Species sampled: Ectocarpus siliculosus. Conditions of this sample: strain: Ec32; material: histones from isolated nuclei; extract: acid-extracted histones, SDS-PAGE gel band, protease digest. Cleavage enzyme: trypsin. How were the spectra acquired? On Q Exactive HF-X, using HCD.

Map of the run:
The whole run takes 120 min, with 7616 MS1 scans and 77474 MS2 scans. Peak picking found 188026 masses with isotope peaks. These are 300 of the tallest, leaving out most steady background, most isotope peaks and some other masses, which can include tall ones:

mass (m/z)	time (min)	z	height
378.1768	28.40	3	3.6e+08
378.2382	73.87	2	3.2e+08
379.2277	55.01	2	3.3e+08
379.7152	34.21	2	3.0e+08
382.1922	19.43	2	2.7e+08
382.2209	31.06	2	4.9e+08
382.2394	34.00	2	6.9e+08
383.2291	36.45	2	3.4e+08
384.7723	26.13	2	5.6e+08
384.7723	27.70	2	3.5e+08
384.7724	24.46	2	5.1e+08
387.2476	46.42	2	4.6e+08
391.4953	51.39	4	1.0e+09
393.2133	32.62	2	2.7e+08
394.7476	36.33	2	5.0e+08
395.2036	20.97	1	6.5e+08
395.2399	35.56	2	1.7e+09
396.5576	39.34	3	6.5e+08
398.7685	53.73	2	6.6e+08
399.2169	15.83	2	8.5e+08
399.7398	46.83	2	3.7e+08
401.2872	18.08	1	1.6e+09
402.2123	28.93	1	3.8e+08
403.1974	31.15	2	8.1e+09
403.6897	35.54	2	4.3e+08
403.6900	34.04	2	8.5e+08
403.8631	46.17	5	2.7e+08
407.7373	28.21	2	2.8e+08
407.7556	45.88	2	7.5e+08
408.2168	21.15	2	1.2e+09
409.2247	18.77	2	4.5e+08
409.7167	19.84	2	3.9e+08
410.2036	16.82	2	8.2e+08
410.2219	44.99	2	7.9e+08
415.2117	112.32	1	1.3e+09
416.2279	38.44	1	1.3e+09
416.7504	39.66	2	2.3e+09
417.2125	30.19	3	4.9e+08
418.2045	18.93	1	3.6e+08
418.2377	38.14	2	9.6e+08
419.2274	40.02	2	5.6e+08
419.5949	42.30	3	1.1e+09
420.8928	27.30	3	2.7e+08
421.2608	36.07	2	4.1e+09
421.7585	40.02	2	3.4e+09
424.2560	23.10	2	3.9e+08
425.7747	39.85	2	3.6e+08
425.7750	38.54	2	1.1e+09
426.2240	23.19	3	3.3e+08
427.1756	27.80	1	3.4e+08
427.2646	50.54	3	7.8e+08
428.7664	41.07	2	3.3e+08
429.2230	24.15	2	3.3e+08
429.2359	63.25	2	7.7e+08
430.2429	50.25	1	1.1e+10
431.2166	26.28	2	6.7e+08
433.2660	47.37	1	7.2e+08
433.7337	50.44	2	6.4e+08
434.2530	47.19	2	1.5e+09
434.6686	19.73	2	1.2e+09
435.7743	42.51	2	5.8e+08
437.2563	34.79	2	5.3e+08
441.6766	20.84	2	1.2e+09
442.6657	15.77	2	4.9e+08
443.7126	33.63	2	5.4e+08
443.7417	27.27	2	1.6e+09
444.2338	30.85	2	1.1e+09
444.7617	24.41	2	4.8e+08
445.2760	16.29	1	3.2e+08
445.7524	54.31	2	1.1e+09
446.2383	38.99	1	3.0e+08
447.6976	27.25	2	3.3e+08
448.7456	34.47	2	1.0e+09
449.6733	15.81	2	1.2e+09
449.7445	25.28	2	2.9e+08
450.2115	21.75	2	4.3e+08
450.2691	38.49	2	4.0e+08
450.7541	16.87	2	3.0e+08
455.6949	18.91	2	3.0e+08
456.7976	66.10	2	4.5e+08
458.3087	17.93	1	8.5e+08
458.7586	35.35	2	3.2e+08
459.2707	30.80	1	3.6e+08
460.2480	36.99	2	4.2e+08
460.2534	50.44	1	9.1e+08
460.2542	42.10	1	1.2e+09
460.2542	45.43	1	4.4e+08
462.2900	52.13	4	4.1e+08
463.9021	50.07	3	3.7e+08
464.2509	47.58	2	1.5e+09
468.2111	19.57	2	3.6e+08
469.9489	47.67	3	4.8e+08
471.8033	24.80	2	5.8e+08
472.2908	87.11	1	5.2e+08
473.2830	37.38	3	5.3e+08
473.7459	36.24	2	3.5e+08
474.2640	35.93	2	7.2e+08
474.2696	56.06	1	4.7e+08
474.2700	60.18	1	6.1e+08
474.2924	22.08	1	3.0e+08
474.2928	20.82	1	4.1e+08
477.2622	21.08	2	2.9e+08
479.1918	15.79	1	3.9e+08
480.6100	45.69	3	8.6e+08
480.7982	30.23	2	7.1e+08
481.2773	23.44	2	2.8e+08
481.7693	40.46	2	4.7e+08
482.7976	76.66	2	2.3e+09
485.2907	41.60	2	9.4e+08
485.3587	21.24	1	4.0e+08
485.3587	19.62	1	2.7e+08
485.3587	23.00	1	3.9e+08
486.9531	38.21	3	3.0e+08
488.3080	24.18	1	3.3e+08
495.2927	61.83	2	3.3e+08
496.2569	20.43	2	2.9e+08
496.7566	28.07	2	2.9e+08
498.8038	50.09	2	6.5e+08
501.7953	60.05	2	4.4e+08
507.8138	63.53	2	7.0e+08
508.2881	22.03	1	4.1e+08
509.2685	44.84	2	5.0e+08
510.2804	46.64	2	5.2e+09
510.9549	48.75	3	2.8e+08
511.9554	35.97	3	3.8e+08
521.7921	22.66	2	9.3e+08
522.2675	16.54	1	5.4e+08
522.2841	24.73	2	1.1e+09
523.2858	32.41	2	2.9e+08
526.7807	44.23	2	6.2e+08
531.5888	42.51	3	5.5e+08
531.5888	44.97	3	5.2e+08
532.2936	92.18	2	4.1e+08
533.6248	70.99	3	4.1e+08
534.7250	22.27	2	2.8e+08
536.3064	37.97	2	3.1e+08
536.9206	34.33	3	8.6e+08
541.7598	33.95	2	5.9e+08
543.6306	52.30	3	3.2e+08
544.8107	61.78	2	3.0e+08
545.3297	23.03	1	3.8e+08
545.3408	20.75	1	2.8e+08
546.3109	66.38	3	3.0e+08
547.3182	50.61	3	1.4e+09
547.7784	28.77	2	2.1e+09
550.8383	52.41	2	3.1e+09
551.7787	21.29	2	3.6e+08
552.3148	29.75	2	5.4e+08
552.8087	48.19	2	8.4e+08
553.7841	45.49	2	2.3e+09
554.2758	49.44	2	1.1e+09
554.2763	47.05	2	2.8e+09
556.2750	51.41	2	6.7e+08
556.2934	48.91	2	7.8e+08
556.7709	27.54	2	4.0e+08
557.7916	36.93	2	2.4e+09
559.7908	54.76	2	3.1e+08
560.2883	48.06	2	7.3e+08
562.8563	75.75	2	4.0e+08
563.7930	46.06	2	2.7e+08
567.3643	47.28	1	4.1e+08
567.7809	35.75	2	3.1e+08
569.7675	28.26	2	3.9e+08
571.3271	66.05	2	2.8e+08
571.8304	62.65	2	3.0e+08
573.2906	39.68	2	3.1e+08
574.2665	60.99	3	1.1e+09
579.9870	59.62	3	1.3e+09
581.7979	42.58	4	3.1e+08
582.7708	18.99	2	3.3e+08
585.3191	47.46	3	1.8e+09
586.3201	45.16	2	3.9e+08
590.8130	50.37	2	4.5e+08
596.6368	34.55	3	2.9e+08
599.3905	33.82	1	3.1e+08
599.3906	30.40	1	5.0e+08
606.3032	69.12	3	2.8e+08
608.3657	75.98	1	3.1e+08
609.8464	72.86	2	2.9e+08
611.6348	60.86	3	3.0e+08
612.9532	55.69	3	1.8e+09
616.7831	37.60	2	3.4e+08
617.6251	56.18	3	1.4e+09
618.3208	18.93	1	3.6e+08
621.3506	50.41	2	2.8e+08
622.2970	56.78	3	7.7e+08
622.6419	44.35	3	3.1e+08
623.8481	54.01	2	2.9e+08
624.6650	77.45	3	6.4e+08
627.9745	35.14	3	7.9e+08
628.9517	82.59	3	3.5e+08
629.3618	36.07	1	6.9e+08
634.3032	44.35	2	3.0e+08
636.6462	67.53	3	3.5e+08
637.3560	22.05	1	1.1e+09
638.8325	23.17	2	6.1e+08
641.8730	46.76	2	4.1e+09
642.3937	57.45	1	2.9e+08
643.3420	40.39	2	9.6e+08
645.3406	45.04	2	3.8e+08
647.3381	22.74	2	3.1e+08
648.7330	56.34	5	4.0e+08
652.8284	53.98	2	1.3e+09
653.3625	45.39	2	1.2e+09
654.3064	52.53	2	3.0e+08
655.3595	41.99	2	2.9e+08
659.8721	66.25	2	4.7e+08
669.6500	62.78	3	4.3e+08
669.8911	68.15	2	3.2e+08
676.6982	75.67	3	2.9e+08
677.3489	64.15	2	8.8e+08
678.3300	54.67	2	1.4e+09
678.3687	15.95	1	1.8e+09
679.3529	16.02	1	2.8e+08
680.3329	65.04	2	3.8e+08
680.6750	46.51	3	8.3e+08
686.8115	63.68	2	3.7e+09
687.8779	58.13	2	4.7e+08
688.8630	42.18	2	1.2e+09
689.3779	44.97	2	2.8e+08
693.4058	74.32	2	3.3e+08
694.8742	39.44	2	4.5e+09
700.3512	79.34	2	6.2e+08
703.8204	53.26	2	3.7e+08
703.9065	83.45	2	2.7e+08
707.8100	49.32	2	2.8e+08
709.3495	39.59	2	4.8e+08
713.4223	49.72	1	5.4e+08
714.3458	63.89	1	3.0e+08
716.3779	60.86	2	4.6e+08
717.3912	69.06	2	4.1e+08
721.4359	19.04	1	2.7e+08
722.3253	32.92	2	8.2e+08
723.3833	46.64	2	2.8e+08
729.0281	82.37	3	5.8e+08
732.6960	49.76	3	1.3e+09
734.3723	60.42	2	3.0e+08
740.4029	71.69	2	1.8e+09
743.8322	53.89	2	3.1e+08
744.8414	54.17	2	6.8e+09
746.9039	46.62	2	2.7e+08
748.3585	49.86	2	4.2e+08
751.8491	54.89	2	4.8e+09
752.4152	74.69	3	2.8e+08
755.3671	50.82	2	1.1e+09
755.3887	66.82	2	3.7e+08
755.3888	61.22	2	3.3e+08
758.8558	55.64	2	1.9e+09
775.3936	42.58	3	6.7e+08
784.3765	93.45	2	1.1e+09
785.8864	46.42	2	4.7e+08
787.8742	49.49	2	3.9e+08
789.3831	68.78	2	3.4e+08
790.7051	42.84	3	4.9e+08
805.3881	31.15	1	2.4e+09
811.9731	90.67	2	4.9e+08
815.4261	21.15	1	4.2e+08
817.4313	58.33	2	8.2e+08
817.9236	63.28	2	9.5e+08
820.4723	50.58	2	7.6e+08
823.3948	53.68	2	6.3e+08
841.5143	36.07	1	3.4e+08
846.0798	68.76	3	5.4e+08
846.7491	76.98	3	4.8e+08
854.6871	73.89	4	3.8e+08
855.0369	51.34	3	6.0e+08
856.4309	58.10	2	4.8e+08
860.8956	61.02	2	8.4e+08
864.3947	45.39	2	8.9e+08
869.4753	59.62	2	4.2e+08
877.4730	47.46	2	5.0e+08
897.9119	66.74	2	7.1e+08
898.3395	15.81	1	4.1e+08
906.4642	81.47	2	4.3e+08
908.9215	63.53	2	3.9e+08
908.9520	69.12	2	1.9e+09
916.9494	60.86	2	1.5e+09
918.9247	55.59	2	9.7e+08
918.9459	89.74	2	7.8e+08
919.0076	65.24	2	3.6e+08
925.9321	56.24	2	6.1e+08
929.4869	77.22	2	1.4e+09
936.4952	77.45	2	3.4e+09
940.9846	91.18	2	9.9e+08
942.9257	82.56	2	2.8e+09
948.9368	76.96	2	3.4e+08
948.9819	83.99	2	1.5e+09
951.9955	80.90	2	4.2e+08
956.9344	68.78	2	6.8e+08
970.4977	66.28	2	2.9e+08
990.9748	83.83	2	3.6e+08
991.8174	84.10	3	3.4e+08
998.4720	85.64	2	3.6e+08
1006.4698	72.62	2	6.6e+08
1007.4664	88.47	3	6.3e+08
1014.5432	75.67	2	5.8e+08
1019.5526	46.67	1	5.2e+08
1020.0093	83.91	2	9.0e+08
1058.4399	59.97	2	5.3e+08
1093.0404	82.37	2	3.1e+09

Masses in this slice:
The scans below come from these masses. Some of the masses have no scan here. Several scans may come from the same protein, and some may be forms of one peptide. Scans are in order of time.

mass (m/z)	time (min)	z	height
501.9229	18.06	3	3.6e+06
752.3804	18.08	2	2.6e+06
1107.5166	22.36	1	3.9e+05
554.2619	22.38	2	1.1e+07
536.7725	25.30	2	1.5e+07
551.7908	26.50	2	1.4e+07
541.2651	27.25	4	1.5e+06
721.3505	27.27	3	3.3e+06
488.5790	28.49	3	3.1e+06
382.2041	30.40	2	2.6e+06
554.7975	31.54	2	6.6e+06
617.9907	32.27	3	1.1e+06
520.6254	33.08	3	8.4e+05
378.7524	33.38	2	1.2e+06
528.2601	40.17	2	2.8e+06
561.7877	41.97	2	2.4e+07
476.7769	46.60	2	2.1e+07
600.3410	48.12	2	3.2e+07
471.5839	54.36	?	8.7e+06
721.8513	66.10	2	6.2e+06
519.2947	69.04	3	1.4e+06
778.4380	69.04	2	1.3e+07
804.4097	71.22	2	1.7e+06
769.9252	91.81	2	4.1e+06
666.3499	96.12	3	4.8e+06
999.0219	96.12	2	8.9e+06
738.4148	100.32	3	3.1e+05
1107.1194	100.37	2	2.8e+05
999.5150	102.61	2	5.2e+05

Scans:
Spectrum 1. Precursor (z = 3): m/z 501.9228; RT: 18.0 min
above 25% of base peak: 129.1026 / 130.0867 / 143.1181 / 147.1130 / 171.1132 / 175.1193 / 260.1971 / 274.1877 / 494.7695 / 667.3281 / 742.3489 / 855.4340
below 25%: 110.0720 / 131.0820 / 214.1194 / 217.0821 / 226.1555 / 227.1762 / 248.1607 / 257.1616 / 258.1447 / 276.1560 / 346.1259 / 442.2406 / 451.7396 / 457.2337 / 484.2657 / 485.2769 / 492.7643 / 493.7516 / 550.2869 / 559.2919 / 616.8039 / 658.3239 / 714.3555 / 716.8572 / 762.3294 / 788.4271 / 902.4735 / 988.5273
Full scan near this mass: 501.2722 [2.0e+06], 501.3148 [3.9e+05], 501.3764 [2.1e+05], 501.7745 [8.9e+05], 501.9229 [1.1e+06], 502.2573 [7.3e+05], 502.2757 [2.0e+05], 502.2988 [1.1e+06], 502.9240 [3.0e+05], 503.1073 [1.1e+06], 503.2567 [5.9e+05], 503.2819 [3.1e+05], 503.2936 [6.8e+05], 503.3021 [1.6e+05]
Marked peaks:
y1: 147.1130
y2: 248.1607
y8: 988.5273
y8++: 494.7695
y9++: 559.2919
y10++: 616.8039
y11++: 667.3281
y12++: 716.8572
b2: 171.1132
y1-H2O: 129.1026
y1-NH3: 130.0867
y9-H2O++: 550.2869
y11-H2O++: 658.3239
a2: 143.1181
int TD: 217.0821
int PK: 226.1555
int KE: 258.1447
int TDE: 346.1259
Proposed peptides:
* AVTDEPKEKEETK	0.99
Protein: Uncharacterized protein (Esi_0474_0004, D7G2F4)

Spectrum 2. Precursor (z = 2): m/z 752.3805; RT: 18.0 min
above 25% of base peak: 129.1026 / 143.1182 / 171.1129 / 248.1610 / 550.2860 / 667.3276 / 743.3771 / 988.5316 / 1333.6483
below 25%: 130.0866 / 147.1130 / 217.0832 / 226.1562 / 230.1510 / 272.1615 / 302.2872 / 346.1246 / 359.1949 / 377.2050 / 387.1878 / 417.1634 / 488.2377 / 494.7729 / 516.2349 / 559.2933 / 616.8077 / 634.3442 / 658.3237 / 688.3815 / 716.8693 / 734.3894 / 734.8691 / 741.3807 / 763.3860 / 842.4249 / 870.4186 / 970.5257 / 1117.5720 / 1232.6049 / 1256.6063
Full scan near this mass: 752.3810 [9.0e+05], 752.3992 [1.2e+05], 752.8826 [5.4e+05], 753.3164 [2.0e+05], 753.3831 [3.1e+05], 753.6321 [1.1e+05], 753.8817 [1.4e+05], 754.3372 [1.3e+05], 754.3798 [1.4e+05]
Same neutral mass as scan 1, in a different charge state and at about the same time. Recurring here: that scan's y1, y2, y8, y8++, y9++, y10++, y11++ and y12++.
Marked peaks:
y1: 147.1130
y2: 248.1610
y3: 377.2050
y5: 634.3442
y6: 763.3860
y8: 988.5316
y8++: 494.7729
y9: 1117.5720
y9++: 559.2933
y10: 1232.6049
y10++: 616.8077
y11: 1333.6483
y11++: 667.3276
y12++: 716.8693
b2: 171.1129
b3: 272.1615
b4: 387.1878
b5: 516.2349
b7: 741.3807
b8: 870.4186
b11: 1256.6063
y1-H2O: 129.1026
y1-NH3: 130.0866
y2-H2O: 230.1510
y3-H2O: 359.1949
y4-H2O: 488.2377
y8-H2O: 970.5257
y9-H2O++: 550.2860
y11-H2O++: 658.3237
a2: 143.1182
a8: 842.4249
precursor-H2O++: 743.3771
int TD: 217.0832
int PK: 226.1562
int TDE: 346.1246
Proposed peptides:
* AVTDEPKEKEETK	0.99
Protein: Uncharacterized protein (Esi_0474_0004, D7G2F4)

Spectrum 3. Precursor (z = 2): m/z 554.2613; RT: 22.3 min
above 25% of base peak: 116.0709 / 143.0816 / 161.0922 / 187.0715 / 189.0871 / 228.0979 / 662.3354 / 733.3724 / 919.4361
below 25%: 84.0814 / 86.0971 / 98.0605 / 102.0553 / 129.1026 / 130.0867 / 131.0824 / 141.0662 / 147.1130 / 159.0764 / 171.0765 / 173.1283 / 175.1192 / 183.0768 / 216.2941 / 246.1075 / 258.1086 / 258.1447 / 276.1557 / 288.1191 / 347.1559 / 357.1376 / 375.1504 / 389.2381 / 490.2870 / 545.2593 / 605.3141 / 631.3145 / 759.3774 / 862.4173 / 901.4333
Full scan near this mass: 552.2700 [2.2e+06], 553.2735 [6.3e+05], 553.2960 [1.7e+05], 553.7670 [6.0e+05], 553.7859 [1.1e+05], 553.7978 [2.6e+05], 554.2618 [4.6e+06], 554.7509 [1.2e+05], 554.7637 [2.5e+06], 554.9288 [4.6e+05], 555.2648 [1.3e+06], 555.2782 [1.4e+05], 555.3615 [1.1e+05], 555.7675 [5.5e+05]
Marked peaks:
y1: 147.1130
y2: 276.1557
y3: 389.2381
y4: 490.2870
y5: 605.3141
y6: 662.3354
y7: 733.3724
y8: 862.4173
y9: 919.4361
b2: 189.0871
b3: 246.1075
b4: 375.1504
y1-H2O: 129.1026
y1-NH3: 130.0867
y2-H2O: 258.1447
y9-H2O: 901.4333
b2-H2O: 171.0765
b3-H2O: 228.0979
b4-H2O: 357.1376
a2: 161.0922
a4: 347.1559
precursor-H2O++: 545.2593
int TG-CO: 131.0824
int TG-H2O: 141.0662
int TG: 159.0764
int GE: 187.0715
int GEA: 258.1086
int TGE: 288.1191
immonium K-NH3: 84.0814
immonium L/I: 86.0971
immonium E: 102.0553
Proposed peptides:
* STGEAGDTIEK	0.99
Protein: Uncharacterized protein (Esi_0474_0004, D7G2F4)

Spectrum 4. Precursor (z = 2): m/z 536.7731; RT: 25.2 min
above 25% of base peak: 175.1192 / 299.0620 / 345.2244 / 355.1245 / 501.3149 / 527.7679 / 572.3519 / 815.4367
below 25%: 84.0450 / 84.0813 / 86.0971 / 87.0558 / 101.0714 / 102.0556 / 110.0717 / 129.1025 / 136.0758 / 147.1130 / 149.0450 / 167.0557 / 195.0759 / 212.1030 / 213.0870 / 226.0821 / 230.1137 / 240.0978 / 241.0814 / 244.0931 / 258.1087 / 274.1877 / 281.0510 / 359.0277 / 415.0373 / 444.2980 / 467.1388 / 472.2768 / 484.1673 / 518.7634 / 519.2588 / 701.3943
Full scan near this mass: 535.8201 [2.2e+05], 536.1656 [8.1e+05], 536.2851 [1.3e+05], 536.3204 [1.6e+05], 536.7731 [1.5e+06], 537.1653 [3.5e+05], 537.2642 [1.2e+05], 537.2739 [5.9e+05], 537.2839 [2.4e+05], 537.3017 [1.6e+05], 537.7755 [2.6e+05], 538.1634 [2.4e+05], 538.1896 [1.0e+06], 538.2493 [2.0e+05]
Marked peaks:
y1: 175.1192
y2: 274.1877
y3: 345.2244
y4: 444.2980
y5: 501.3149
y6: 572.3519
y7: 701.3943
y8: 815.4367
b2: 258.1087
b2-H2O: 240.0978
b2-NH3: 241.0814
b3-NH3: 355.1245
b4-NH3: 484.1673
a1: 101.0714
a2: 230.1137
precursor-H2O++: 527.7679
int EN-H2O: 226.0821
int EN: 244.0931
immonium E-H2O: 84.0450
immonium N: 87.0558
immonium E: 102.0556
Proposed peptides:
* QENEAGVAVR	0.99
Protein: Uncharacterized protein (Esi_0474_0004, D7G2F4)

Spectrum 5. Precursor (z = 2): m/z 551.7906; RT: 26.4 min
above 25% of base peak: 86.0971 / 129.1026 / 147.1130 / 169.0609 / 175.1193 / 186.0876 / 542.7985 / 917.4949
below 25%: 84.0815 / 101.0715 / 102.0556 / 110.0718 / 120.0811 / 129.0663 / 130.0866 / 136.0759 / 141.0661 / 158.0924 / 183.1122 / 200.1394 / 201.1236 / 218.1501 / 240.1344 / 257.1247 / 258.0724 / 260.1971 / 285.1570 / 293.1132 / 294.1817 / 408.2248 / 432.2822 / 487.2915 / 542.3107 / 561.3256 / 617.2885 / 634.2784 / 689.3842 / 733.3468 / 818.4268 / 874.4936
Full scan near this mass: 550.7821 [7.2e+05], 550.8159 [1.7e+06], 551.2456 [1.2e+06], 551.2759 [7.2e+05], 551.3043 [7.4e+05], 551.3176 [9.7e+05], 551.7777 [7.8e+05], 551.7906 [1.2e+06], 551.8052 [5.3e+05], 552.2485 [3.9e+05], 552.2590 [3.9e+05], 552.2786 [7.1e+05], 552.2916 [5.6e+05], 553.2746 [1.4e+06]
Marked peaks:
y1: 147.1130
y2: 218.1501
y4: 432.2822
y5: 561.3256
y6: 689.3842
y7: 818.4268
y8: 917.4949
b2: 186.0876
b3: 285.1570
y1-H2O: 129.1026
y1-NH3: 130.0866
y2-H2O: 200.1394
y2-NH3: 201.1236
b2-NH3: 169.0609
a2: 158.0924
immonium K-NH3: 84.0815
immonium L/I: 86.0971
immonium Q: 101.0715
immonium E: 102.0556
Proposed peptides:
* GQVEQETLAK	0.99
Protein: Vesicle coat complex COPII, subunit SEC31 (SEC31, D8LBR5)

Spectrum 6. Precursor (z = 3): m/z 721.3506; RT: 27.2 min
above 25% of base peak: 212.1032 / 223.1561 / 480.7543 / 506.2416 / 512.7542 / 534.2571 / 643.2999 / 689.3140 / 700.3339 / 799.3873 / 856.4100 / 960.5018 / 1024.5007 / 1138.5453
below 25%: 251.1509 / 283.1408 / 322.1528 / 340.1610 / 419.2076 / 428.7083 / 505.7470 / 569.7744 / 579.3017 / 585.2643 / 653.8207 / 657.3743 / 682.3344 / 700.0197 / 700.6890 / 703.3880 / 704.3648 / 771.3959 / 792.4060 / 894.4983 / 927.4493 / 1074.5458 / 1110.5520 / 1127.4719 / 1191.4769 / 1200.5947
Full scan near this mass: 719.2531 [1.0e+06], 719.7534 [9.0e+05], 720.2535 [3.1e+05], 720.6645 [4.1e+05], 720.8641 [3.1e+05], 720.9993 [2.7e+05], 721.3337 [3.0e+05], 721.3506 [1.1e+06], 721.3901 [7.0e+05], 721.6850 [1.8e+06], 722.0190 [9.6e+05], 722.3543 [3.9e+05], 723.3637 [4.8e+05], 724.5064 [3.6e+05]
Marked peaks:
y2: 322.1528
y3: 419.2076
y4: 506.2416
y9: 927.4493
y10: 1024.5007
y10++: 512.7542
y14++: 653.8207
y15++: 682.3344
b7: 643.2999
b9: 799.3873
b10: 856.4100
b10++: 428.7083
b12++: 505.7470
b13++: 534.2571
b14: 1138.5453
b14++: 569.7744
y5-CH4SO: 579.3017
y10-CH4SO: 960.5018
y10-CH4SO++: 480.7543
b14-CH4SO: 1074.5458
a9: 771.3959
a14: 1110.5520
precursor-CH4SO+++: 700.0197
int PGG: 212.1032
int PGGA: 283.1408
int PGGGA: 340.1610
Proposed peptides:
* M[Oxidation]RPGGGAGVGPGGAPGGAVHSPM[Oxidation]R	0.90
Protein: Vesicle coat complex COPII, subunit SEC31 (SEC31, D8LBR5)

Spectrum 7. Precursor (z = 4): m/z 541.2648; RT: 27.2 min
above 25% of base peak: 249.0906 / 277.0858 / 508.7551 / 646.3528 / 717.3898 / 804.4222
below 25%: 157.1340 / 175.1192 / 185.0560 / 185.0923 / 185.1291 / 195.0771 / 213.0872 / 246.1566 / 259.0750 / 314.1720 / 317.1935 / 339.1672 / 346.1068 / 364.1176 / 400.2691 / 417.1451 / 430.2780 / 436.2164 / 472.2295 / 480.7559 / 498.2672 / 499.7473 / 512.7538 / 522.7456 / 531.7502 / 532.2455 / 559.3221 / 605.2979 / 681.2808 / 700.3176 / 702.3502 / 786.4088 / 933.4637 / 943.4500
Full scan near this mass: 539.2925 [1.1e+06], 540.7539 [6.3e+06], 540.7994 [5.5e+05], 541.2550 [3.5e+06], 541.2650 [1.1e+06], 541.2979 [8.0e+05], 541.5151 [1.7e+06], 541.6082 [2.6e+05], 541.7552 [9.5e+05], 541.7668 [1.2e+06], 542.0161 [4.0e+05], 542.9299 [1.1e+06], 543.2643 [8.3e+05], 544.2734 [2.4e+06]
Marked peaks:
y1: 175.1192
y10++: 512.7538
y13++: 605.2979
y14+++: 436.2164
b8: 700.3176
y10-CH4SO++: 480.7559
Proposed peptides:
* M[Oxidation]RPGGGAGVGPGGAPGGAVHSPM[Oxidation]R	0.60
* anything else	0.40
Protein: Vesicle coat complex COPII, subunit SEC31 (SEC31, D8LBR5), if the peptide is right

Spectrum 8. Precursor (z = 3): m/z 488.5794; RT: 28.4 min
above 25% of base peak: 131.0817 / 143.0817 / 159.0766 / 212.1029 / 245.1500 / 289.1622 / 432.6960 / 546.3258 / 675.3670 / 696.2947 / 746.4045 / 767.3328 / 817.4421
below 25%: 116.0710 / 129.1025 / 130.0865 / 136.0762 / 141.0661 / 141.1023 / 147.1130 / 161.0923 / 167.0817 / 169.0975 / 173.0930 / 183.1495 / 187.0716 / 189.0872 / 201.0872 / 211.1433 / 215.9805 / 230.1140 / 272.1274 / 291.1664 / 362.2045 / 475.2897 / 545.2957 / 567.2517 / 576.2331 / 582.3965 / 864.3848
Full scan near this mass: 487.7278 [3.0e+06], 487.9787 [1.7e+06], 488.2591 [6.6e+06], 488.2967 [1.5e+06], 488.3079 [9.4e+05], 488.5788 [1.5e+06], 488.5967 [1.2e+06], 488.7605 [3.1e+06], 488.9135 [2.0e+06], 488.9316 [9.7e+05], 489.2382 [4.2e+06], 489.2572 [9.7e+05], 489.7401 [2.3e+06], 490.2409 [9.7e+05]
Marked peaks:
y1: 147.1130
y10++: 545.2957
b2: 189.0872
y1-H2O: 129.1025
y1-NH3: 130.0865
a2: 161.0923
Proposed peptides:
* STGEAGDTIEKVEK	0.60
* anything else	0.40
Protein: Uncharacterized protein (Esi_0474_0004, D7G2F4), if the peptide is right
Likely also present: ASAAEALASGK/2 at m/z 488.26, with b2 159.0766, b3 230.1140, y3 291.1664, y4 362.2045, y5 475.2897, y6 546.3258, y7 675.3670, y8 746.4045, y9 817.4421

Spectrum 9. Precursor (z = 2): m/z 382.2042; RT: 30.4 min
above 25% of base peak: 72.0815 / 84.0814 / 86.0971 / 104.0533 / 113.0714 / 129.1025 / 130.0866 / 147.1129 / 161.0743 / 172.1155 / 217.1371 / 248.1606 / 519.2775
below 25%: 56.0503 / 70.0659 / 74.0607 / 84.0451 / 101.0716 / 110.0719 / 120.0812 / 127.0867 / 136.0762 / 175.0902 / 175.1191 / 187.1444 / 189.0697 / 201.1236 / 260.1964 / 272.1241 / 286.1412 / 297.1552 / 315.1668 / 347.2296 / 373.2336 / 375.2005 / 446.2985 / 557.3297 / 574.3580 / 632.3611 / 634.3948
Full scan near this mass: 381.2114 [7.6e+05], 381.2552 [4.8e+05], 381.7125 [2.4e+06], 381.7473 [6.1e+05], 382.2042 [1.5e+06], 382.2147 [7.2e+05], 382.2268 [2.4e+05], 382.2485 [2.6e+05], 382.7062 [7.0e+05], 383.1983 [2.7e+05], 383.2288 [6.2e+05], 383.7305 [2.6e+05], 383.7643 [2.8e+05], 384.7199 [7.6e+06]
Marked peaks:
y1: 147.1129
y2: 248.1606
y3: 347.2296
y5: 519.2775
y6: 632.3611
y1-H2O: 129.1025
y1-NH3: 130.0866
a2: 217.1371
int VT: 201.1236
int GDV: 272.1241
int LGD: 286.1412
immonium V: 72.0815
immonium T: 74.0607
immonium K-NH3: 84.0814
immonium L/I: 86.0971
immonium M: 104.0533
Proposed peptides:
* MLGDVTK	0.99
Protein: Vesicle coat complex COPII, subunit SEC31 (SEC31, D8LBR5)

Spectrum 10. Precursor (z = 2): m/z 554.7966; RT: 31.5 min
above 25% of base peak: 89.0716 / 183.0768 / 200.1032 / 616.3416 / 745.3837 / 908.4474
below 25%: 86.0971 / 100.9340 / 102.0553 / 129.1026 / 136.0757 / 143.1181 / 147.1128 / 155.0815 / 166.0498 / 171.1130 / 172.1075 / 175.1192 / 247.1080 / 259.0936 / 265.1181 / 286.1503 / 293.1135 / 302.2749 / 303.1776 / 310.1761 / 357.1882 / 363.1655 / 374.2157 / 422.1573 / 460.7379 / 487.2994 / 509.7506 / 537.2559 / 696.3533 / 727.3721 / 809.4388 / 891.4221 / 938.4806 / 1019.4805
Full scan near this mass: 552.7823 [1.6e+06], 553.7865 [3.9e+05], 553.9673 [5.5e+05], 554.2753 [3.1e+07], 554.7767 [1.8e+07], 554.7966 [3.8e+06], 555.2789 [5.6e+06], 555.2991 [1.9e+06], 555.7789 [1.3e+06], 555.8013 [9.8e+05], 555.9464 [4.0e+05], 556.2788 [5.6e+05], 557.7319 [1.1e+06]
Marked peaks:
y1: 147.1128
y2: 310.1761
y5: 696.3533
y6: 809.4388
y7: 938.4806
b2: 171.1130
y1-H2O: 129.1026
y7-H2O++: 460.7379
a2: 143.1181
immonium L/I: 86.0971
immonium E: 102.0553
immonium Y: 136.0757
Proposed peptides:
* GIELEKEYK	0.90
Protein: Uncharacterized protein (Esi_0474_0004, D7G2F4)
Likely also present: AQYEEIAQR/2 at m/z 554.28, with y1 175.1192, b2 200.1032, y2 303.1776, b3 363.1655, y3 374.2157, y4 487.2994, y5 616.3416, y6 745.3837, y7 908.4474

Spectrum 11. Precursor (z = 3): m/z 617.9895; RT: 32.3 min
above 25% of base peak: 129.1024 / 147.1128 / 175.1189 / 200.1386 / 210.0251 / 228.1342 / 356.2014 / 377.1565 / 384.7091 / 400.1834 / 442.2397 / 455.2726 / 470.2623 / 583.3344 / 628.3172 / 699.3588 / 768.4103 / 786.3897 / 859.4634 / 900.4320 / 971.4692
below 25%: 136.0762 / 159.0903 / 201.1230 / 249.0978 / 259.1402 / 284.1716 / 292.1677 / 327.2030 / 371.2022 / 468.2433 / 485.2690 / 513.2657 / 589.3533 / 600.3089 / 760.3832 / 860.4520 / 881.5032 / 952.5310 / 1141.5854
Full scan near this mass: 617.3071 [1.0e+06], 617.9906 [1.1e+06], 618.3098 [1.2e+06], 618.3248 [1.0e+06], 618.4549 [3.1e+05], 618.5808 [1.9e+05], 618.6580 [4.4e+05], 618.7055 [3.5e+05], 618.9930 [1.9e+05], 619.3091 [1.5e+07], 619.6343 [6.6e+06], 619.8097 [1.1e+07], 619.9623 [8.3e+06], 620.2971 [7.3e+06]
Marked peaks:
y1: 147.1128
y2: 284.1716
y3: 371.2022
y4: 442.2397
y5: 628.3172
y6: 699.3588
y7: 786.3897
y8: 900.4320
y9: 971.4692
y11: 1141.5854
b4: 356.2014
b5: 455.2726
b6: 583.3344
b6++: 292.1677
b8: 768.4103
b8++: 384.7091
b9: 881.5032
b10: 952.5310
y1-H2O: 129.1024
int VQ-CO: 200.1386
int VQ: 228.1342
immonium W: 159.0903
Proposed peptides:
* RAGAVQQGLANSAWASHK	0.99
Protein: Vesicle coat complex COPII, subunit SEC31 (SEC31, D8LBR5)

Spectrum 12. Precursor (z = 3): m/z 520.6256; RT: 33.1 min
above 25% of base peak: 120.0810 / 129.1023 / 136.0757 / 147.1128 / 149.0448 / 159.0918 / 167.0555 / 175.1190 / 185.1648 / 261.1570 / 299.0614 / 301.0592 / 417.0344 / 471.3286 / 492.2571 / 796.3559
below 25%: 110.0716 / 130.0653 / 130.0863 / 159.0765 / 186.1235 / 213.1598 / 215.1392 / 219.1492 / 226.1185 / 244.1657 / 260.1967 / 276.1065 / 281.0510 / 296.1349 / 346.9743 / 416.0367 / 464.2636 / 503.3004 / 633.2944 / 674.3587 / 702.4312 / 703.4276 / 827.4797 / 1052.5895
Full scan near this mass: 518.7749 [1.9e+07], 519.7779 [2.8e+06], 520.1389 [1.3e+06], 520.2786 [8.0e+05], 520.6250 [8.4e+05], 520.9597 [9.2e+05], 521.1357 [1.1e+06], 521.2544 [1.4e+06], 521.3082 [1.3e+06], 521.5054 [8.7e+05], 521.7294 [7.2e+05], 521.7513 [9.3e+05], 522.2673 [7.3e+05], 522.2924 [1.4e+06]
Marked peaks:
y1: 175.1190
y5: 503.3004
y8: 827.4797
y10: 1052.5895
y13++: 674.3587
b2: 213.1598
a2: 185.1648
immonium H: 110.0716
Proposed peptides:
* LVASHPQPQVASVAR	0.90
Protein: Vesicle coat complex COPII, subunit SEC31 (SEC31, D8LBR5)

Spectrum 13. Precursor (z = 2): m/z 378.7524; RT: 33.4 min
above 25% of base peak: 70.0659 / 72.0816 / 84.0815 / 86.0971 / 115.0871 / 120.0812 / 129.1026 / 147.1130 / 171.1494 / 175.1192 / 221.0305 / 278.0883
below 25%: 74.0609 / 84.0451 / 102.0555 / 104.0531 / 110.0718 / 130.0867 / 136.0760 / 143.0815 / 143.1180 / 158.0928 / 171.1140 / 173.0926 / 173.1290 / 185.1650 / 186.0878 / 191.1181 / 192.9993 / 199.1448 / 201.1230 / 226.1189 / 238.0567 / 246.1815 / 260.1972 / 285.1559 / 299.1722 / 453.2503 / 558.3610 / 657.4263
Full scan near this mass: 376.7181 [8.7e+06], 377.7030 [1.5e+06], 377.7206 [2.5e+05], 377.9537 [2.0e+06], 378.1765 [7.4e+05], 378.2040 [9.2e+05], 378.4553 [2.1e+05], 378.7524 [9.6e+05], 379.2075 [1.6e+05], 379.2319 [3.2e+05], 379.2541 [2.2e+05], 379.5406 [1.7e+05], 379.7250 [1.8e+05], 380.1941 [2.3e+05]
Marked peaks:
y1: 147.1130
y2: 260.1972
y5: 558.3610
y6: 657.4263
b2: 199.1448
y1-H2O: 129.1026
y1-NH3: 130.0867
a2: 171.1494
int VNA: 285.1559
int NAI: 299.1722
immonium V: 72.0816
immonium K-NH3: 84.0815
immonium L/I: 86.0971
Proposed peptides:
* VVNAIIK	0.65
* anything else	0.35
Protein: Vesicle coat complex COPII, subunit SEC31 (SEC31, D8LBR5), if the peptide is right

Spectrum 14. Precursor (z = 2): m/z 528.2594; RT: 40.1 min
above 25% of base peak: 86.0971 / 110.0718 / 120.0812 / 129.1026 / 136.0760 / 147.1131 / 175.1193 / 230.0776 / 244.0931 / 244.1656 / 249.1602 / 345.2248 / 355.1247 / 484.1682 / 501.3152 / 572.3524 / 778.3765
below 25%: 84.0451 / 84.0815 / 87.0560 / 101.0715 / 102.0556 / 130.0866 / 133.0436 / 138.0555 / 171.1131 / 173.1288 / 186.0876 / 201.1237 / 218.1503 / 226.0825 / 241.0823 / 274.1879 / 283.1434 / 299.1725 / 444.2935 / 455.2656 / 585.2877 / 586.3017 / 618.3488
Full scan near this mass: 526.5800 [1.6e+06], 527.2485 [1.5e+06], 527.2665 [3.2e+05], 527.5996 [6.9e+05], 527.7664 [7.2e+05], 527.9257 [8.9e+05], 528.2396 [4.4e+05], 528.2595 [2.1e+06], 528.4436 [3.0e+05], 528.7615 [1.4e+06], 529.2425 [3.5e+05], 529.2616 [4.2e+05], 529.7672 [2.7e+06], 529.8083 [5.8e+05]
Compared with scan 4, the neutral mass is about 17.03 Da lighter. The peaks in common include that scan's y1, y2, y3, y4, y5 and y6. Shifted by that mass: scan 4's b2 to 241.0823.
Marked peaks:
y1: 175.1193
y2: 274.1879
y3: 345.2248
y4: 444.2935
y5: 501.3152
y6: 572.3524
b2: 241.0823
b3: 355.1247
b4: 484.1682
a1: 84.0451
int AGVA: 299.1725
immonium N: 87.0560
immonium Q: 101.0715
immonium E: 102.0556
Proposed peptides:
* [Gln->pyro-Glu]-QENEAGVAVR	0.99
Protein: Uncharacterized protein (Esi_0474_0004, D7G2F4)

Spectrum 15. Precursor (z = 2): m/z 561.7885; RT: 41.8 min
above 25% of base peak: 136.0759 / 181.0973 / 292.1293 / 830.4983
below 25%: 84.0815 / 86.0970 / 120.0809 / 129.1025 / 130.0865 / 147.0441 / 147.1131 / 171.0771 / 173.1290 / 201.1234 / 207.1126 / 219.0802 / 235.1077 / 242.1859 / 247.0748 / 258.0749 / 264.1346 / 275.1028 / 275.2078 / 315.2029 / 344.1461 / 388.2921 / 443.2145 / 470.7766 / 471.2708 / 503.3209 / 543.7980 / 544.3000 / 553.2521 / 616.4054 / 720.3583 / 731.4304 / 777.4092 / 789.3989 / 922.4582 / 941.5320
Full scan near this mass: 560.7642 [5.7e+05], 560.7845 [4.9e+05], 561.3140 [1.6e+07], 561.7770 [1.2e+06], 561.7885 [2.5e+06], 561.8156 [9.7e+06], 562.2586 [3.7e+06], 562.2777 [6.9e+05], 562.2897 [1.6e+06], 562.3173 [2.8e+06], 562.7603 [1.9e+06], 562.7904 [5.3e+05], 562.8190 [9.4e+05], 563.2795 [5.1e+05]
Marked peaks:
y1: 147.1131
y3: 315.2029
y8: 922.4582
b2: 201.1234
y1-H2O: 129.1025
y1-NH3: 130.0865
a2: 173.1290
immonium K-NH3: 84.0815
immonium L/I: 86.0970
immonium Y: 136.0759
Proposed peptides:
* LSSEYDLPAK	0.90
Protein: Uncharacterized protein (Esi_0474_0004, D7G2F4)
Likely also present: YQVDIDLKK/2 at m/z 561.31, with y2 275.2078, b2 292.1293, y3 388.2921, y4 503.3209, y5 616.4054, y6 731.4304, y7 830.4983

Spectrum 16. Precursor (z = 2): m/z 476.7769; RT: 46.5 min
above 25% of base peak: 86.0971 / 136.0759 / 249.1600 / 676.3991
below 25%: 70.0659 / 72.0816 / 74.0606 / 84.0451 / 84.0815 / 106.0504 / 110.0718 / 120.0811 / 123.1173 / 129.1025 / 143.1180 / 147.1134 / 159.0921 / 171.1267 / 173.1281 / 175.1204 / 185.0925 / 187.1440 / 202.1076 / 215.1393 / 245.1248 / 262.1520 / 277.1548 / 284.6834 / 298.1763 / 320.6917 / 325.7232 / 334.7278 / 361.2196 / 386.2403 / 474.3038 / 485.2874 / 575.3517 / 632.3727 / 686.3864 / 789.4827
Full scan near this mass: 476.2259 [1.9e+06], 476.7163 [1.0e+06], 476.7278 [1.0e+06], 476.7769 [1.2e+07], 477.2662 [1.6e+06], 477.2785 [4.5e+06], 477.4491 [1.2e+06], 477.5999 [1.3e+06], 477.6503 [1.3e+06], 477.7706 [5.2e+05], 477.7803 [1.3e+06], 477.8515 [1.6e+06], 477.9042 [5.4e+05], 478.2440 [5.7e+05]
Marked peaks:
y1: 175.1204
y2: 262.1520
y3: 361.2196
y4: 474.3038
y5: 575.3517
y6: 676.3991
y7: 789.4827
b2: 277.1548
y2-NH3: 245.1248
y7-H2O++: 386.2403
a2: 249.1600
int LT-CO: 187.1440
int LT: 215.1393
immonium V: 72.0816
immonium T: 74.0606
immonium L/I: 86.0971
immonium Y: 136.0759
Proposed peptides:
* YLTTLVSR	0.99
Protein: Vesicle coat complex COPII, subunit SEC31 (SEC31, D8LBR5)

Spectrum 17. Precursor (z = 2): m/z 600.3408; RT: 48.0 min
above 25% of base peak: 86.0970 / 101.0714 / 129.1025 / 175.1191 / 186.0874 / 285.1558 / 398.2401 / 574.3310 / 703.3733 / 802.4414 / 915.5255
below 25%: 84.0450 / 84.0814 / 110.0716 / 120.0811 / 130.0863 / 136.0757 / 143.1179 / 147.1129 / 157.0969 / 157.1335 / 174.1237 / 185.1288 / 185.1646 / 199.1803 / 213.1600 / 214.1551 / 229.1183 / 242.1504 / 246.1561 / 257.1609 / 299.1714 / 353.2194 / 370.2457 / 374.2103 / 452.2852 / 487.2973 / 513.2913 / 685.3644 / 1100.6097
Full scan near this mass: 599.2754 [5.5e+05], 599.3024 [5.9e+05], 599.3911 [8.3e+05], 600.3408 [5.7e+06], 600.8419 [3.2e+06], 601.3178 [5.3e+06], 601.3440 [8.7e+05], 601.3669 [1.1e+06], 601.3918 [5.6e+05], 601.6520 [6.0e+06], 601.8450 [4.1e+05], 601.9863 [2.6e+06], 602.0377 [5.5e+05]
Marked peaks:
y1: 175.1191
y2: 246.1561
y3: 374.2103
y4: 487.2973
y5: 574.3310
y6: 703.3733
y7: 802.4414
y8: 915.5255
y10: 1100.6097
b2: 157.0969
b3: 285.1558
b4: 398.2401
y6-H2O: 685.3644
y9-H2O++: 513.2913
a2: 129.1025
a3: 257.1609
a4: 370.2457
int LV-CO: 185.1646
int GQ: 186.0874
int LV: 213.1600
int QL-CO: 214.1551
int VE: 229.1183
int QL: 242.1504
int GQL: 299.1714
immonium E-H2O: 84.0450
immonium L/I: 86.0970
immonium Q: 101.0714
Proposed peptides:
* VGQLVESLQAR	0.99
Protein: Vesicle coat complex COPII, subunit SEC31 (SEC31, D8LBR5)

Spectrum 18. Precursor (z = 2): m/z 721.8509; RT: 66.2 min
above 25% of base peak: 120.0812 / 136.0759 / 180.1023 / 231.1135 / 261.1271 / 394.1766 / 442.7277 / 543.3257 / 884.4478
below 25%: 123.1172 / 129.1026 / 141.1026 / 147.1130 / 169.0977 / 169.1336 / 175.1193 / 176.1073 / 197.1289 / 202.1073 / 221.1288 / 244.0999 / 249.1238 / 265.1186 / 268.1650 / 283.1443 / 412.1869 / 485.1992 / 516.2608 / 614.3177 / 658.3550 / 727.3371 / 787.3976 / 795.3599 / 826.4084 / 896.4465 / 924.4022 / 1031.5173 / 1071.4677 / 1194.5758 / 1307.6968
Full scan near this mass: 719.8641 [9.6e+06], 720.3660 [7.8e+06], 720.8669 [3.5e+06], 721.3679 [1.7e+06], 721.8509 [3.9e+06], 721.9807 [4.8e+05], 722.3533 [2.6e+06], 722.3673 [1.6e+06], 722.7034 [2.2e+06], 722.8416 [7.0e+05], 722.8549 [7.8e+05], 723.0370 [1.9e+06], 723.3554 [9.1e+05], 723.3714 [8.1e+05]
Marked peaks:
y1: 175.1193
y5: 543.3257
y6: 658.3550
y7: 787.3976
y8: 884.4478
y8++: 442.7277
y9: 1031.5173
y9++: 516.2608
y10: 1194.5758
b2: 249.1238
b3: 412.1869
b2-H2O: 231.1135
b3-H2O: 394.1766
a2: 221.1288
int PV-CO: 169.1336
int PV: 197.1289
int TY: 265.1186
int PVA: 268.1650
immonium F: 120.0812
immonium Y: 136.0759
Proposed peptides:
* FTYFPEDPVATR	0.99
Protein: WSC domain-containing protein (Esi_0096_0033, D7G957)

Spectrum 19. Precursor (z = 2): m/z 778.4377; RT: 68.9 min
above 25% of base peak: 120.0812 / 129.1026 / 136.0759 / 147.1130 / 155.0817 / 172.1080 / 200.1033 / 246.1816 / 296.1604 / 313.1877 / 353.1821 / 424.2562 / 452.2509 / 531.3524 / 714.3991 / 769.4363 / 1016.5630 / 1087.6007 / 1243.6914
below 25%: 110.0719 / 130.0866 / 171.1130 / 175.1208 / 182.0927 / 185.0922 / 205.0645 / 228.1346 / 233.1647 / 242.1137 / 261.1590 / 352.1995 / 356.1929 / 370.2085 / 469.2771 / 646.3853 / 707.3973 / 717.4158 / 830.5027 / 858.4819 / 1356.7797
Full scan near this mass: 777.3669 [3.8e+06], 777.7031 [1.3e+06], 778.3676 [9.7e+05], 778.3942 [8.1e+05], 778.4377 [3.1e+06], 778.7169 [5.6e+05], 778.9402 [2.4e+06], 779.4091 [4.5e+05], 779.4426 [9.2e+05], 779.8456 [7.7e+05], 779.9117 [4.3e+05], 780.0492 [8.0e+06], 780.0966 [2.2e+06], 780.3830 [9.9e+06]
Marked peaks:
y1: 147.1130
y2: 246.1816
y5: 531.3524
y7: 717.4158
y8: 830.5027
y10: 1016.5630
y11: 1087.6007
y13: 1243.6914
y14: 1356.7797
b2: 200.1033
b3: 313.1877
b4: 370.2085
b5: 469.2771
y1-H2O: 129.1026
y1-NH3: 130.0866
b2-H2O: 182.0927
b3-NH3: 296.1604
b4-H2O: 352.1995
b4-NH3: 353.1821
b5-NH3: 452.2509
a2: 172.1080
precursor-H2O++: 769.4363
int LG: 171.1130
int GVA: 228.1346
Proposed peptides:
* QALGVAGELADTAIVK	0.99
Protein: Uncharacterized protein (Esi_0474_0004, D7G2F4)

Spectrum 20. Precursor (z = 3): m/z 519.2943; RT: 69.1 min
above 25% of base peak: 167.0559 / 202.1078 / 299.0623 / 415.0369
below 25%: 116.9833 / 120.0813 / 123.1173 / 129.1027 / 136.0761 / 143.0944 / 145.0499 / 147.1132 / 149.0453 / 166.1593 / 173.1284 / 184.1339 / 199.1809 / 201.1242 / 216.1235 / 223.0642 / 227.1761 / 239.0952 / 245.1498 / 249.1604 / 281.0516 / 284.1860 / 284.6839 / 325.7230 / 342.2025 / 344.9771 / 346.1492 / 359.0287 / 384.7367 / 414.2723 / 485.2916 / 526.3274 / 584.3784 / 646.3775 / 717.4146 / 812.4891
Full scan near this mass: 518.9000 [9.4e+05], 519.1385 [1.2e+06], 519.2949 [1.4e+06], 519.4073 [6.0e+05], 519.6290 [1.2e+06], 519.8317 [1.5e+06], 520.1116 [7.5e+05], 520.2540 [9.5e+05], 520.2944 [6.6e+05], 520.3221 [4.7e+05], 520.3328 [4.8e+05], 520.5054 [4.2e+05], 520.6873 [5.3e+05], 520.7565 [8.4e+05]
Marked peaks:
y1: 147.1132
y6: 646.3775
y7: 717.4146
y1-H2O: 129.1027
y8-H2O: 812.4891
Proposed peptides:
* QALGVAGELADTAIVK	0.60
* anything else	0.40
Protein: Uncharacterized protein (Esi_0474_0004, D7G2F4), if the peptide is right

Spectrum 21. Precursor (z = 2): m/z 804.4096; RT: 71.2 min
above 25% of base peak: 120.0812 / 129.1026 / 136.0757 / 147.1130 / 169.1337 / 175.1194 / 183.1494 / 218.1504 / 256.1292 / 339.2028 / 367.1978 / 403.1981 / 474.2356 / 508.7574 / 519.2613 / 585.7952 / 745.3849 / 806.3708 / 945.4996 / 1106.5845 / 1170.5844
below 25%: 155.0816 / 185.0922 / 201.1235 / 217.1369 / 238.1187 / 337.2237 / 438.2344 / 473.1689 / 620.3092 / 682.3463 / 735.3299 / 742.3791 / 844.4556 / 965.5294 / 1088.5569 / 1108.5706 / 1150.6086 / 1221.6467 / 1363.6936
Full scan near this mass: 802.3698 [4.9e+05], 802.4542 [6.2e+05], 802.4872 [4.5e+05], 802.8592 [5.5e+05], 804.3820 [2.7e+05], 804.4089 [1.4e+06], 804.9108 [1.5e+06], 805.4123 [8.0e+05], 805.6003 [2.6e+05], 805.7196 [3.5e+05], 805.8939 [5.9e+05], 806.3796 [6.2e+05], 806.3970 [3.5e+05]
Marked peaks:
y1: 175.1194
y6: 745.3849
y7: 844.4556
y8: 945.4996
y9: 1108.5706
y12: 1363.6936
y12++: 682.3463
a2: 217.1369
int PSA-H2O: 238.1187
int PSA: 256.1292
immonium Y: 136.0757
Proposed peptides:
* LMPSAYTVAQELER	0.90
Protein: Choline dehydrogenase (Esi_0089_0030, D7G8F7)

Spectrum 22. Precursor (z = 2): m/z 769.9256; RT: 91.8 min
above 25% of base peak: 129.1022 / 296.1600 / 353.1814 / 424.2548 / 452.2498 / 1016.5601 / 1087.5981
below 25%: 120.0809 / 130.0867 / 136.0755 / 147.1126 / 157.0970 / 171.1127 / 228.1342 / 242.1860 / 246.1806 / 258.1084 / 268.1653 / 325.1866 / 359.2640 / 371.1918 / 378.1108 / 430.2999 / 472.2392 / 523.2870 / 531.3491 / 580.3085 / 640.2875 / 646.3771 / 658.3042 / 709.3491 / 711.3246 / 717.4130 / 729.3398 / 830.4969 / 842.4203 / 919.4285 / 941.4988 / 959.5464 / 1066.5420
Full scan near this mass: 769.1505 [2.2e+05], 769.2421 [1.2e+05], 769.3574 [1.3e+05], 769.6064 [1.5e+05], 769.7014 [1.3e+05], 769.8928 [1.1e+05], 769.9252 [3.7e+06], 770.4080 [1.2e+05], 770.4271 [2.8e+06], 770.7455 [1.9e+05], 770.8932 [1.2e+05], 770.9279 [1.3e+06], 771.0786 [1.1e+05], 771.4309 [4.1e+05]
Compared with scan 19, this peptide measures about 17.02 Da lighter. Recurring here: scan 19's y1, y2, y5, y7, y8, y10 and y11. Shifted by that mass: scan 19's b3 to 296.1600, b4 to 353.1814, b5 to 452.2498.
Marked peaks:
y1: 147.1126
y2: 246.1806
y3: 359.2640
y4: 430.2999
y5: 531.3491
y6: 646.3771
y7: 717.4130
y8: 830.4969
y9: 959.5464
y10: 1016.5601
y11: 1087.5981
b3: 296.1600
b4: 353.1814
b5: 452.2498
b6: 523.2870
b7: 580.3085
b8: 709.3491
y1-H2O: 129.1022
y1-NH3: 130.0867
a3: 268.1653
a4: 325.1866
a5: 424.2548
int GV: 157.0970
int LG: 171.1127
int GVA: 228.1342
int AGE: 258.1084
int AGEL: 371.1918
Proposed peptides:
* [Gln->pyro-Glu]-QALGVAGELADTAIVK	0.99
Protein: Uncharacterized protein (Esi_0474_0004, D7G2F4)

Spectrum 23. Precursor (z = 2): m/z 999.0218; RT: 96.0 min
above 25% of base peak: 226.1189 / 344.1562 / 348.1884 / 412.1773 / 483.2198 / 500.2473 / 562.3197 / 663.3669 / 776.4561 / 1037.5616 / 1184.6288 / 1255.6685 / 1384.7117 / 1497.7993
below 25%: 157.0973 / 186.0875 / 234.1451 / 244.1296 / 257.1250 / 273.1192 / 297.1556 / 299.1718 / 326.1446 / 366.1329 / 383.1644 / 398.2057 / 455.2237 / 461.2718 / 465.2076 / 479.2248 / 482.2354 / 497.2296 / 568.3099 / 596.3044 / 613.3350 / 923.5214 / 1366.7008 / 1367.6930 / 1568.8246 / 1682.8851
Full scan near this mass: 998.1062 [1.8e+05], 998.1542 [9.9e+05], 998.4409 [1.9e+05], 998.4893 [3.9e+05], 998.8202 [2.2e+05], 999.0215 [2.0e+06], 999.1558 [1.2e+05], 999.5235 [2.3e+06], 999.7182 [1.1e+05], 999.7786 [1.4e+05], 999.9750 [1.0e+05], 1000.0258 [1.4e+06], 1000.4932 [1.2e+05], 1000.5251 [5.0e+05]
Marked peaks:
y2: 234.1451
y3: 348.1884
y4: 461.2718
y5: 562.3197
y6: 663.3669
y7: 776.4561
y8: 923.5214
y9: 1037.5616
y10: 1184.6288
y11: 1255.6685
y12: 1384.7117
y13: 1497.7993
y14: 1568.8246
y15: 1682.8851
b2: 157.0973
b3: 244.1296
b6: 500.2473
b7: 613.3350
y12-H2O: 1366.7008
y12-NH3: 1367.6930
b3-H2O: 226.1189
b4-H2O: 297.1556
b6-H2O: 482.2354
b6-NH3: 483.2198
b7-NH3: 596.3044
int AN: 186.0875
int ANA: 257.1250
int SAN: 273.1192
int NAI: 299.1718
int SANA: 344.1562
Proposed peptides:
* GVSANAIEAFNFLTTLNSK	0.99
Protein: Uncharacterized protein (Esi_0474_0004, D7G2F4)

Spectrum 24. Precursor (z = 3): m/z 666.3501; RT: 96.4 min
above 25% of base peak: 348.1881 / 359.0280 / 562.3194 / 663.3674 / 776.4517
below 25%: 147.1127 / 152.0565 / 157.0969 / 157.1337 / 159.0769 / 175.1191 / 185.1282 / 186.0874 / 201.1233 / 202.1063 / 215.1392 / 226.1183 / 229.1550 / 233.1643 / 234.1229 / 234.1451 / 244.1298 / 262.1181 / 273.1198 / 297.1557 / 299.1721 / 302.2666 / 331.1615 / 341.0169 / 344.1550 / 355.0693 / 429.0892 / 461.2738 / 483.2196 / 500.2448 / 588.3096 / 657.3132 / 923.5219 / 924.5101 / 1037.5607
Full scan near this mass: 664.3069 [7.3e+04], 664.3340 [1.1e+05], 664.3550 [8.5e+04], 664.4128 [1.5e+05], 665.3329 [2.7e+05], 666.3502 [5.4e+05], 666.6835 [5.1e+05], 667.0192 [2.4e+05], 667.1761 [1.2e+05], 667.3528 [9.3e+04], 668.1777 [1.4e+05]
The same neutral mass as scan 23, in a different charge state and at about the same time. Shared peaks include scan 23's y2, y3, y4, y5, y6, y7, y8 and y9.
Marked peaks:
y1: 147.1127
y2: 234.1451
y3: 348.1881
y4: 461.2738
y5: 562.3194
y6: 663.3674
y7: 776.4517
y8: 923.5219
y9: 1037.5607
b2: 157.0969
b3: 244.1298
b6: 500.2448
y3-NH3: 331.1615
b3-H2O: 226.1183
b4-H2O: 297.1557
b6-NH3: 483.2196
int AI-CO: 157.1337
int SA: 159.0769
int AI: 185.1282
int AN: 186.0874
int LT: 215.1392
int FN-CO: 234.1229
int FN: 262.1181
int SAN: 273.1198
int NAI: 299.1721
int SANA: 344.1550
Proposed peptides:
* GVSANAIEAFNFLTTLNSK	0.99
Protein: Uncharacterized protein (Esi_0474_0004, D7G2F4)

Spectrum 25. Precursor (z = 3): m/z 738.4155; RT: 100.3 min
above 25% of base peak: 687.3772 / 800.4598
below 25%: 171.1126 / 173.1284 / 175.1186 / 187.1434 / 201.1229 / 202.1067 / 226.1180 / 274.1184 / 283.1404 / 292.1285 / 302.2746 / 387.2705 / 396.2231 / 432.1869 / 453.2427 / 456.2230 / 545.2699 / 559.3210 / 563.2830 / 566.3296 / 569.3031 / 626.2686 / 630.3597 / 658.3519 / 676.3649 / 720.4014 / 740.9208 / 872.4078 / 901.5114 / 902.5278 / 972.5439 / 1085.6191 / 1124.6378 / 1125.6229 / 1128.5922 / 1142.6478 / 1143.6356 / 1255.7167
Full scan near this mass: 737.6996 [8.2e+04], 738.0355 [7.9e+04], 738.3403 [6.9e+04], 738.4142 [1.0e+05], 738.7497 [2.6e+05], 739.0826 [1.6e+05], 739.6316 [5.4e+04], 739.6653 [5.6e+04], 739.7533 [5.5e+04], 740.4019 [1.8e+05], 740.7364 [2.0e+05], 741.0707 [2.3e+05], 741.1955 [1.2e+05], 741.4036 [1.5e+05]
Marked peaks:
y1: 175.1186
y3: 387.2705
y5: 559.3210
y6: 630.3597
y7: 687.3772
y8: 800.4598
y9: 901.5114
y10: 972.5439
y11: 1085.6191
y12: 1142.6478
y13: 1255.7167
y15++: 740.9208
b3: 292.1285
b6: 563.2830
b7: 676.3649
b12: 1128.5922
y12-H2O: 1124.6378
y12-NH3: 1125.6229
b3-H2O: 274.1184
b5-H2O: 432.1869
b6-H2O: 545.2699
b7-H2O: 658.3519
int LG: 171.1126
int SI-CO: 173.1284
int SI: 201.1229
int PQ: 226.1180
int GPQ: 283.1404
int LGPQ: 396.2231
Proposed peptides:
* GSFASILGPQLGLATIGAGDLVR	0.99
Protein: Adenylate kinase (Esi_0144_0036, D7FKH4)

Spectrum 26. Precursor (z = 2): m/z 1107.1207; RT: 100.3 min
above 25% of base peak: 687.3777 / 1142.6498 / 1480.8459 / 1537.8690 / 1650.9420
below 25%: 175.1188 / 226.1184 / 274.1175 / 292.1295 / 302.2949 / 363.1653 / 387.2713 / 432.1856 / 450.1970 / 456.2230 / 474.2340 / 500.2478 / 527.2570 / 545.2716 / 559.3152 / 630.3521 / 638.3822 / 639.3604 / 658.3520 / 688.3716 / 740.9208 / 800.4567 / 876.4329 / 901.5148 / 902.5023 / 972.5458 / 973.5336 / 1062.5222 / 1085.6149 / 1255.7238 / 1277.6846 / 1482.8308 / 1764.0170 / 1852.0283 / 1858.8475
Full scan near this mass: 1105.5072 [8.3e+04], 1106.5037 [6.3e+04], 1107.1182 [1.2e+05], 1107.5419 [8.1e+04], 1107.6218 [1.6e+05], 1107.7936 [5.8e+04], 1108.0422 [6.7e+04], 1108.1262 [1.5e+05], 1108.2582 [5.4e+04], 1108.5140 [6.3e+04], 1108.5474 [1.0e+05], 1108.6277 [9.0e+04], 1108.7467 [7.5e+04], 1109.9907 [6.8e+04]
The same neutral mass as scan 25, at another charge and at about the same time. The peaks in common include that scan's y7, y8, y9, y10, y11, y12, y13 and y15++.
Marked peaks:
y1: 175.1188
y3: 387.2713
y5: 559.3152
y6: 630.3521
y7: 687.3777
y8: 800.4567
y9: 901.5148
y10: 972.5458
y11: 1085.6149
y12: 1142.6498
y13: 1255.7238
y15: 1480.8459
y15++: 740.9208
y16: 1537.8690
y17: 1650.9420
y18: 1764.0170
b3: 292.1295
b4: 363.1653
b5: 450.1970
b3-H2O: 274.1175
b5-H2O: 432.1856
b6-H2O: 545.2716
b7-H2O: 658.3520
int PQ: 226.1184
Proposed peptides:
* GSFASILGPQLGLATIGAGDLVR	0.99
Protein: Adenylate kinase (Esi_0144_0036, D7FKH4)

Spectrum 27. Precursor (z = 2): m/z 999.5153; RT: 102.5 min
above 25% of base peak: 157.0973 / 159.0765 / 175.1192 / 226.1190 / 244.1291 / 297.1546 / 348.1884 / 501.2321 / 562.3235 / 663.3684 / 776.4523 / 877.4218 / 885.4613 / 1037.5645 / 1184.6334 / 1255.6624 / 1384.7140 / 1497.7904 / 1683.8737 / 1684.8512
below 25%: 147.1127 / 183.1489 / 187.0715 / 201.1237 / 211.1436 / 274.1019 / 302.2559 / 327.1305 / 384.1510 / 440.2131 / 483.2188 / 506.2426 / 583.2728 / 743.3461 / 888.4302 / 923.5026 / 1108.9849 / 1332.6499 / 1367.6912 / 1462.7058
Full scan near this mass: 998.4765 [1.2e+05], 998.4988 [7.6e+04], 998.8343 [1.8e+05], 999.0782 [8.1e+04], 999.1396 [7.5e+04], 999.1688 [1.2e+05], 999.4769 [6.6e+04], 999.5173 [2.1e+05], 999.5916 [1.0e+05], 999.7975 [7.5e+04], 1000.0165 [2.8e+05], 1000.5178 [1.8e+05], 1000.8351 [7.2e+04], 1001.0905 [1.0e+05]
Against scan 23, this peptide measures about 0.99 Da heavier. Recurring here: that scan's y5, y6, y7, y9, y10, y11, y12 and y13. Moved by the same mass: that scan's b6 to 501.2321, y15 to 1683.8737.
Marked peaks:
y1: 147.1127
y3: 348.1884
y5: 562.3235
y6: 663.3684
y7: 776.4523
y9: 1037.5645
y10: 1184.6334
y11: 1255.6624
y12: 1384.7140
y13: 1497.7904
y15: 1683.8737
b2: 157.0973
b3: 244.1291
b6: 501.2321
y12-NH3: 1367.6912
b3-H2O: 226.1190
b4-H2O: 297.1546
b6-H2O: 483.2188
int SA: 159.0765
int AN[Deamidated]: 187.0715
int SAN[Deamidated]: 274.1019
Proposed peptides:
* GVSAN[Deamidated]AIEAFNFLTTLNSK	0.98
Protein: Uncharacterized protein (Esi_0474_0004, D7G2F4)

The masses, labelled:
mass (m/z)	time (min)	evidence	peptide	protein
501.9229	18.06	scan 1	AVTDEPKEKEETK	Uncharacterized protein (D7G2F4)
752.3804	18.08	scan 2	AVTDEPKEKEETK	Uncharacterized protein (D7G2F4)
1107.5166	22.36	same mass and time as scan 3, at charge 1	STGEAGDTIEK	Uncharacterized protein (D7G2F4)
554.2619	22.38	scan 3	STGEAGDTIEK	Uncharacterized protein (D7G2F4)
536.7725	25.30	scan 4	QENEAGVAVR	Uncharacterized protein (D7G2F4)
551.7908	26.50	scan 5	GQVEQETLAK	SEC31
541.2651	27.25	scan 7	M[Oxidation]RPGGGAGVGPGGAPGGAVHSPM[Oxidation]R (uncertain)	SEC31, if the peptide is right
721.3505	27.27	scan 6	M[Oxidation]RPGGGAGVGPGGAPGGAVHSPM[Oxidation]R	SEC31
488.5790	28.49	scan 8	STGEAGDTIEKVEK (uncertain)	Uncharacterized protein (D7G2F4), if the peptide is right
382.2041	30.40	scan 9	MLGDVTK	SEC31
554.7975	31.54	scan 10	GIELEKEYK	Uncharacterized protein (D7G2F4)
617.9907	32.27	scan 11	RAGAVQQGLANSAWASHK	SEC31
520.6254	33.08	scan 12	LVASHPQPQVASVAR	SEC31
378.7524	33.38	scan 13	VVNAIIK (uncertain)	SEC31, if the peptide is right
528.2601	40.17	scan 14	[Gln->pyro-Glu]-QENEAGVAVR	Uncharacterized protein (D7G2F4)
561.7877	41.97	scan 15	LSSEYDLPAK	Uncharacterized protein (D7G2F4)
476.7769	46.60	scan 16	YLTTLVSR	SEC31
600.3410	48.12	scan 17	VGQLVESLQAR	SEC31
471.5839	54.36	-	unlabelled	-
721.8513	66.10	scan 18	FTYFPEDPVATR	WSC domain-containing protein (D7G957)
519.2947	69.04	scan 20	QALGVAGELADTAIVK (uncertain)	Uncharacterized protein (D7G2F4), if the peptide is right
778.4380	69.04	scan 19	QALGVAGELADTAIVK	Uncharacterized protein (D7G2F4)
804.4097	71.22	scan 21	LMPSAYTVAQELER	Choline dehydrogenase (D7G8F7)
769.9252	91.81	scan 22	[Gln->pyro-Glu]-QALGVAGELADTAIVK	Uncharacterized protein (D7G2F4)
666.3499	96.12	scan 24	GVSANAIEAFNFLTTLNSK	Uncharacterized protein (D7G2F4)
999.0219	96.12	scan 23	GVSANAIEAFNFLTTLNSK	Uncharacterized protein (D7G2F4)
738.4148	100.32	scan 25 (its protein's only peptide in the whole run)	GSFASILGPQLGLATIGAGDLVR	Adenylate kinase (D7FKH4) (rests on one peptide)
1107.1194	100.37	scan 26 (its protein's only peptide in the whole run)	GSFASILGPQLGLATIGAGDLVR	Adenylate kinase (D7FKH4) (rests on one peptide)
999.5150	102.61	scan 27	GVSAN[Deamidated]AIEAFNFLTTLNSK	Uncharacterized protein (D7G2F4)

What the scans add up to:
- Scans 1, 2, 3, 4, 10, 14, 15, 19, 22, 23, 24 and 27: 7 peptides of Uncharacterized protein (Esi_0474_0004, D7G2F4). These scans cover residues 2-14, 60-88, 108-118, 133-142 and 145-169 of its 187 residues. Scans 8 and 20 may belong here too.
- Scans 5, 6, 9, 11, 12, 16 and 17: 7 peptides of Vesicle coat complex COPII, subunit SEC31 (SEC31, D8LBR5). These scans cover residues 119-133, 764-787, 865-871, 883-903, 907-924 and 932-939 of its 942 residues. Scans 7 and 13 may belong here too.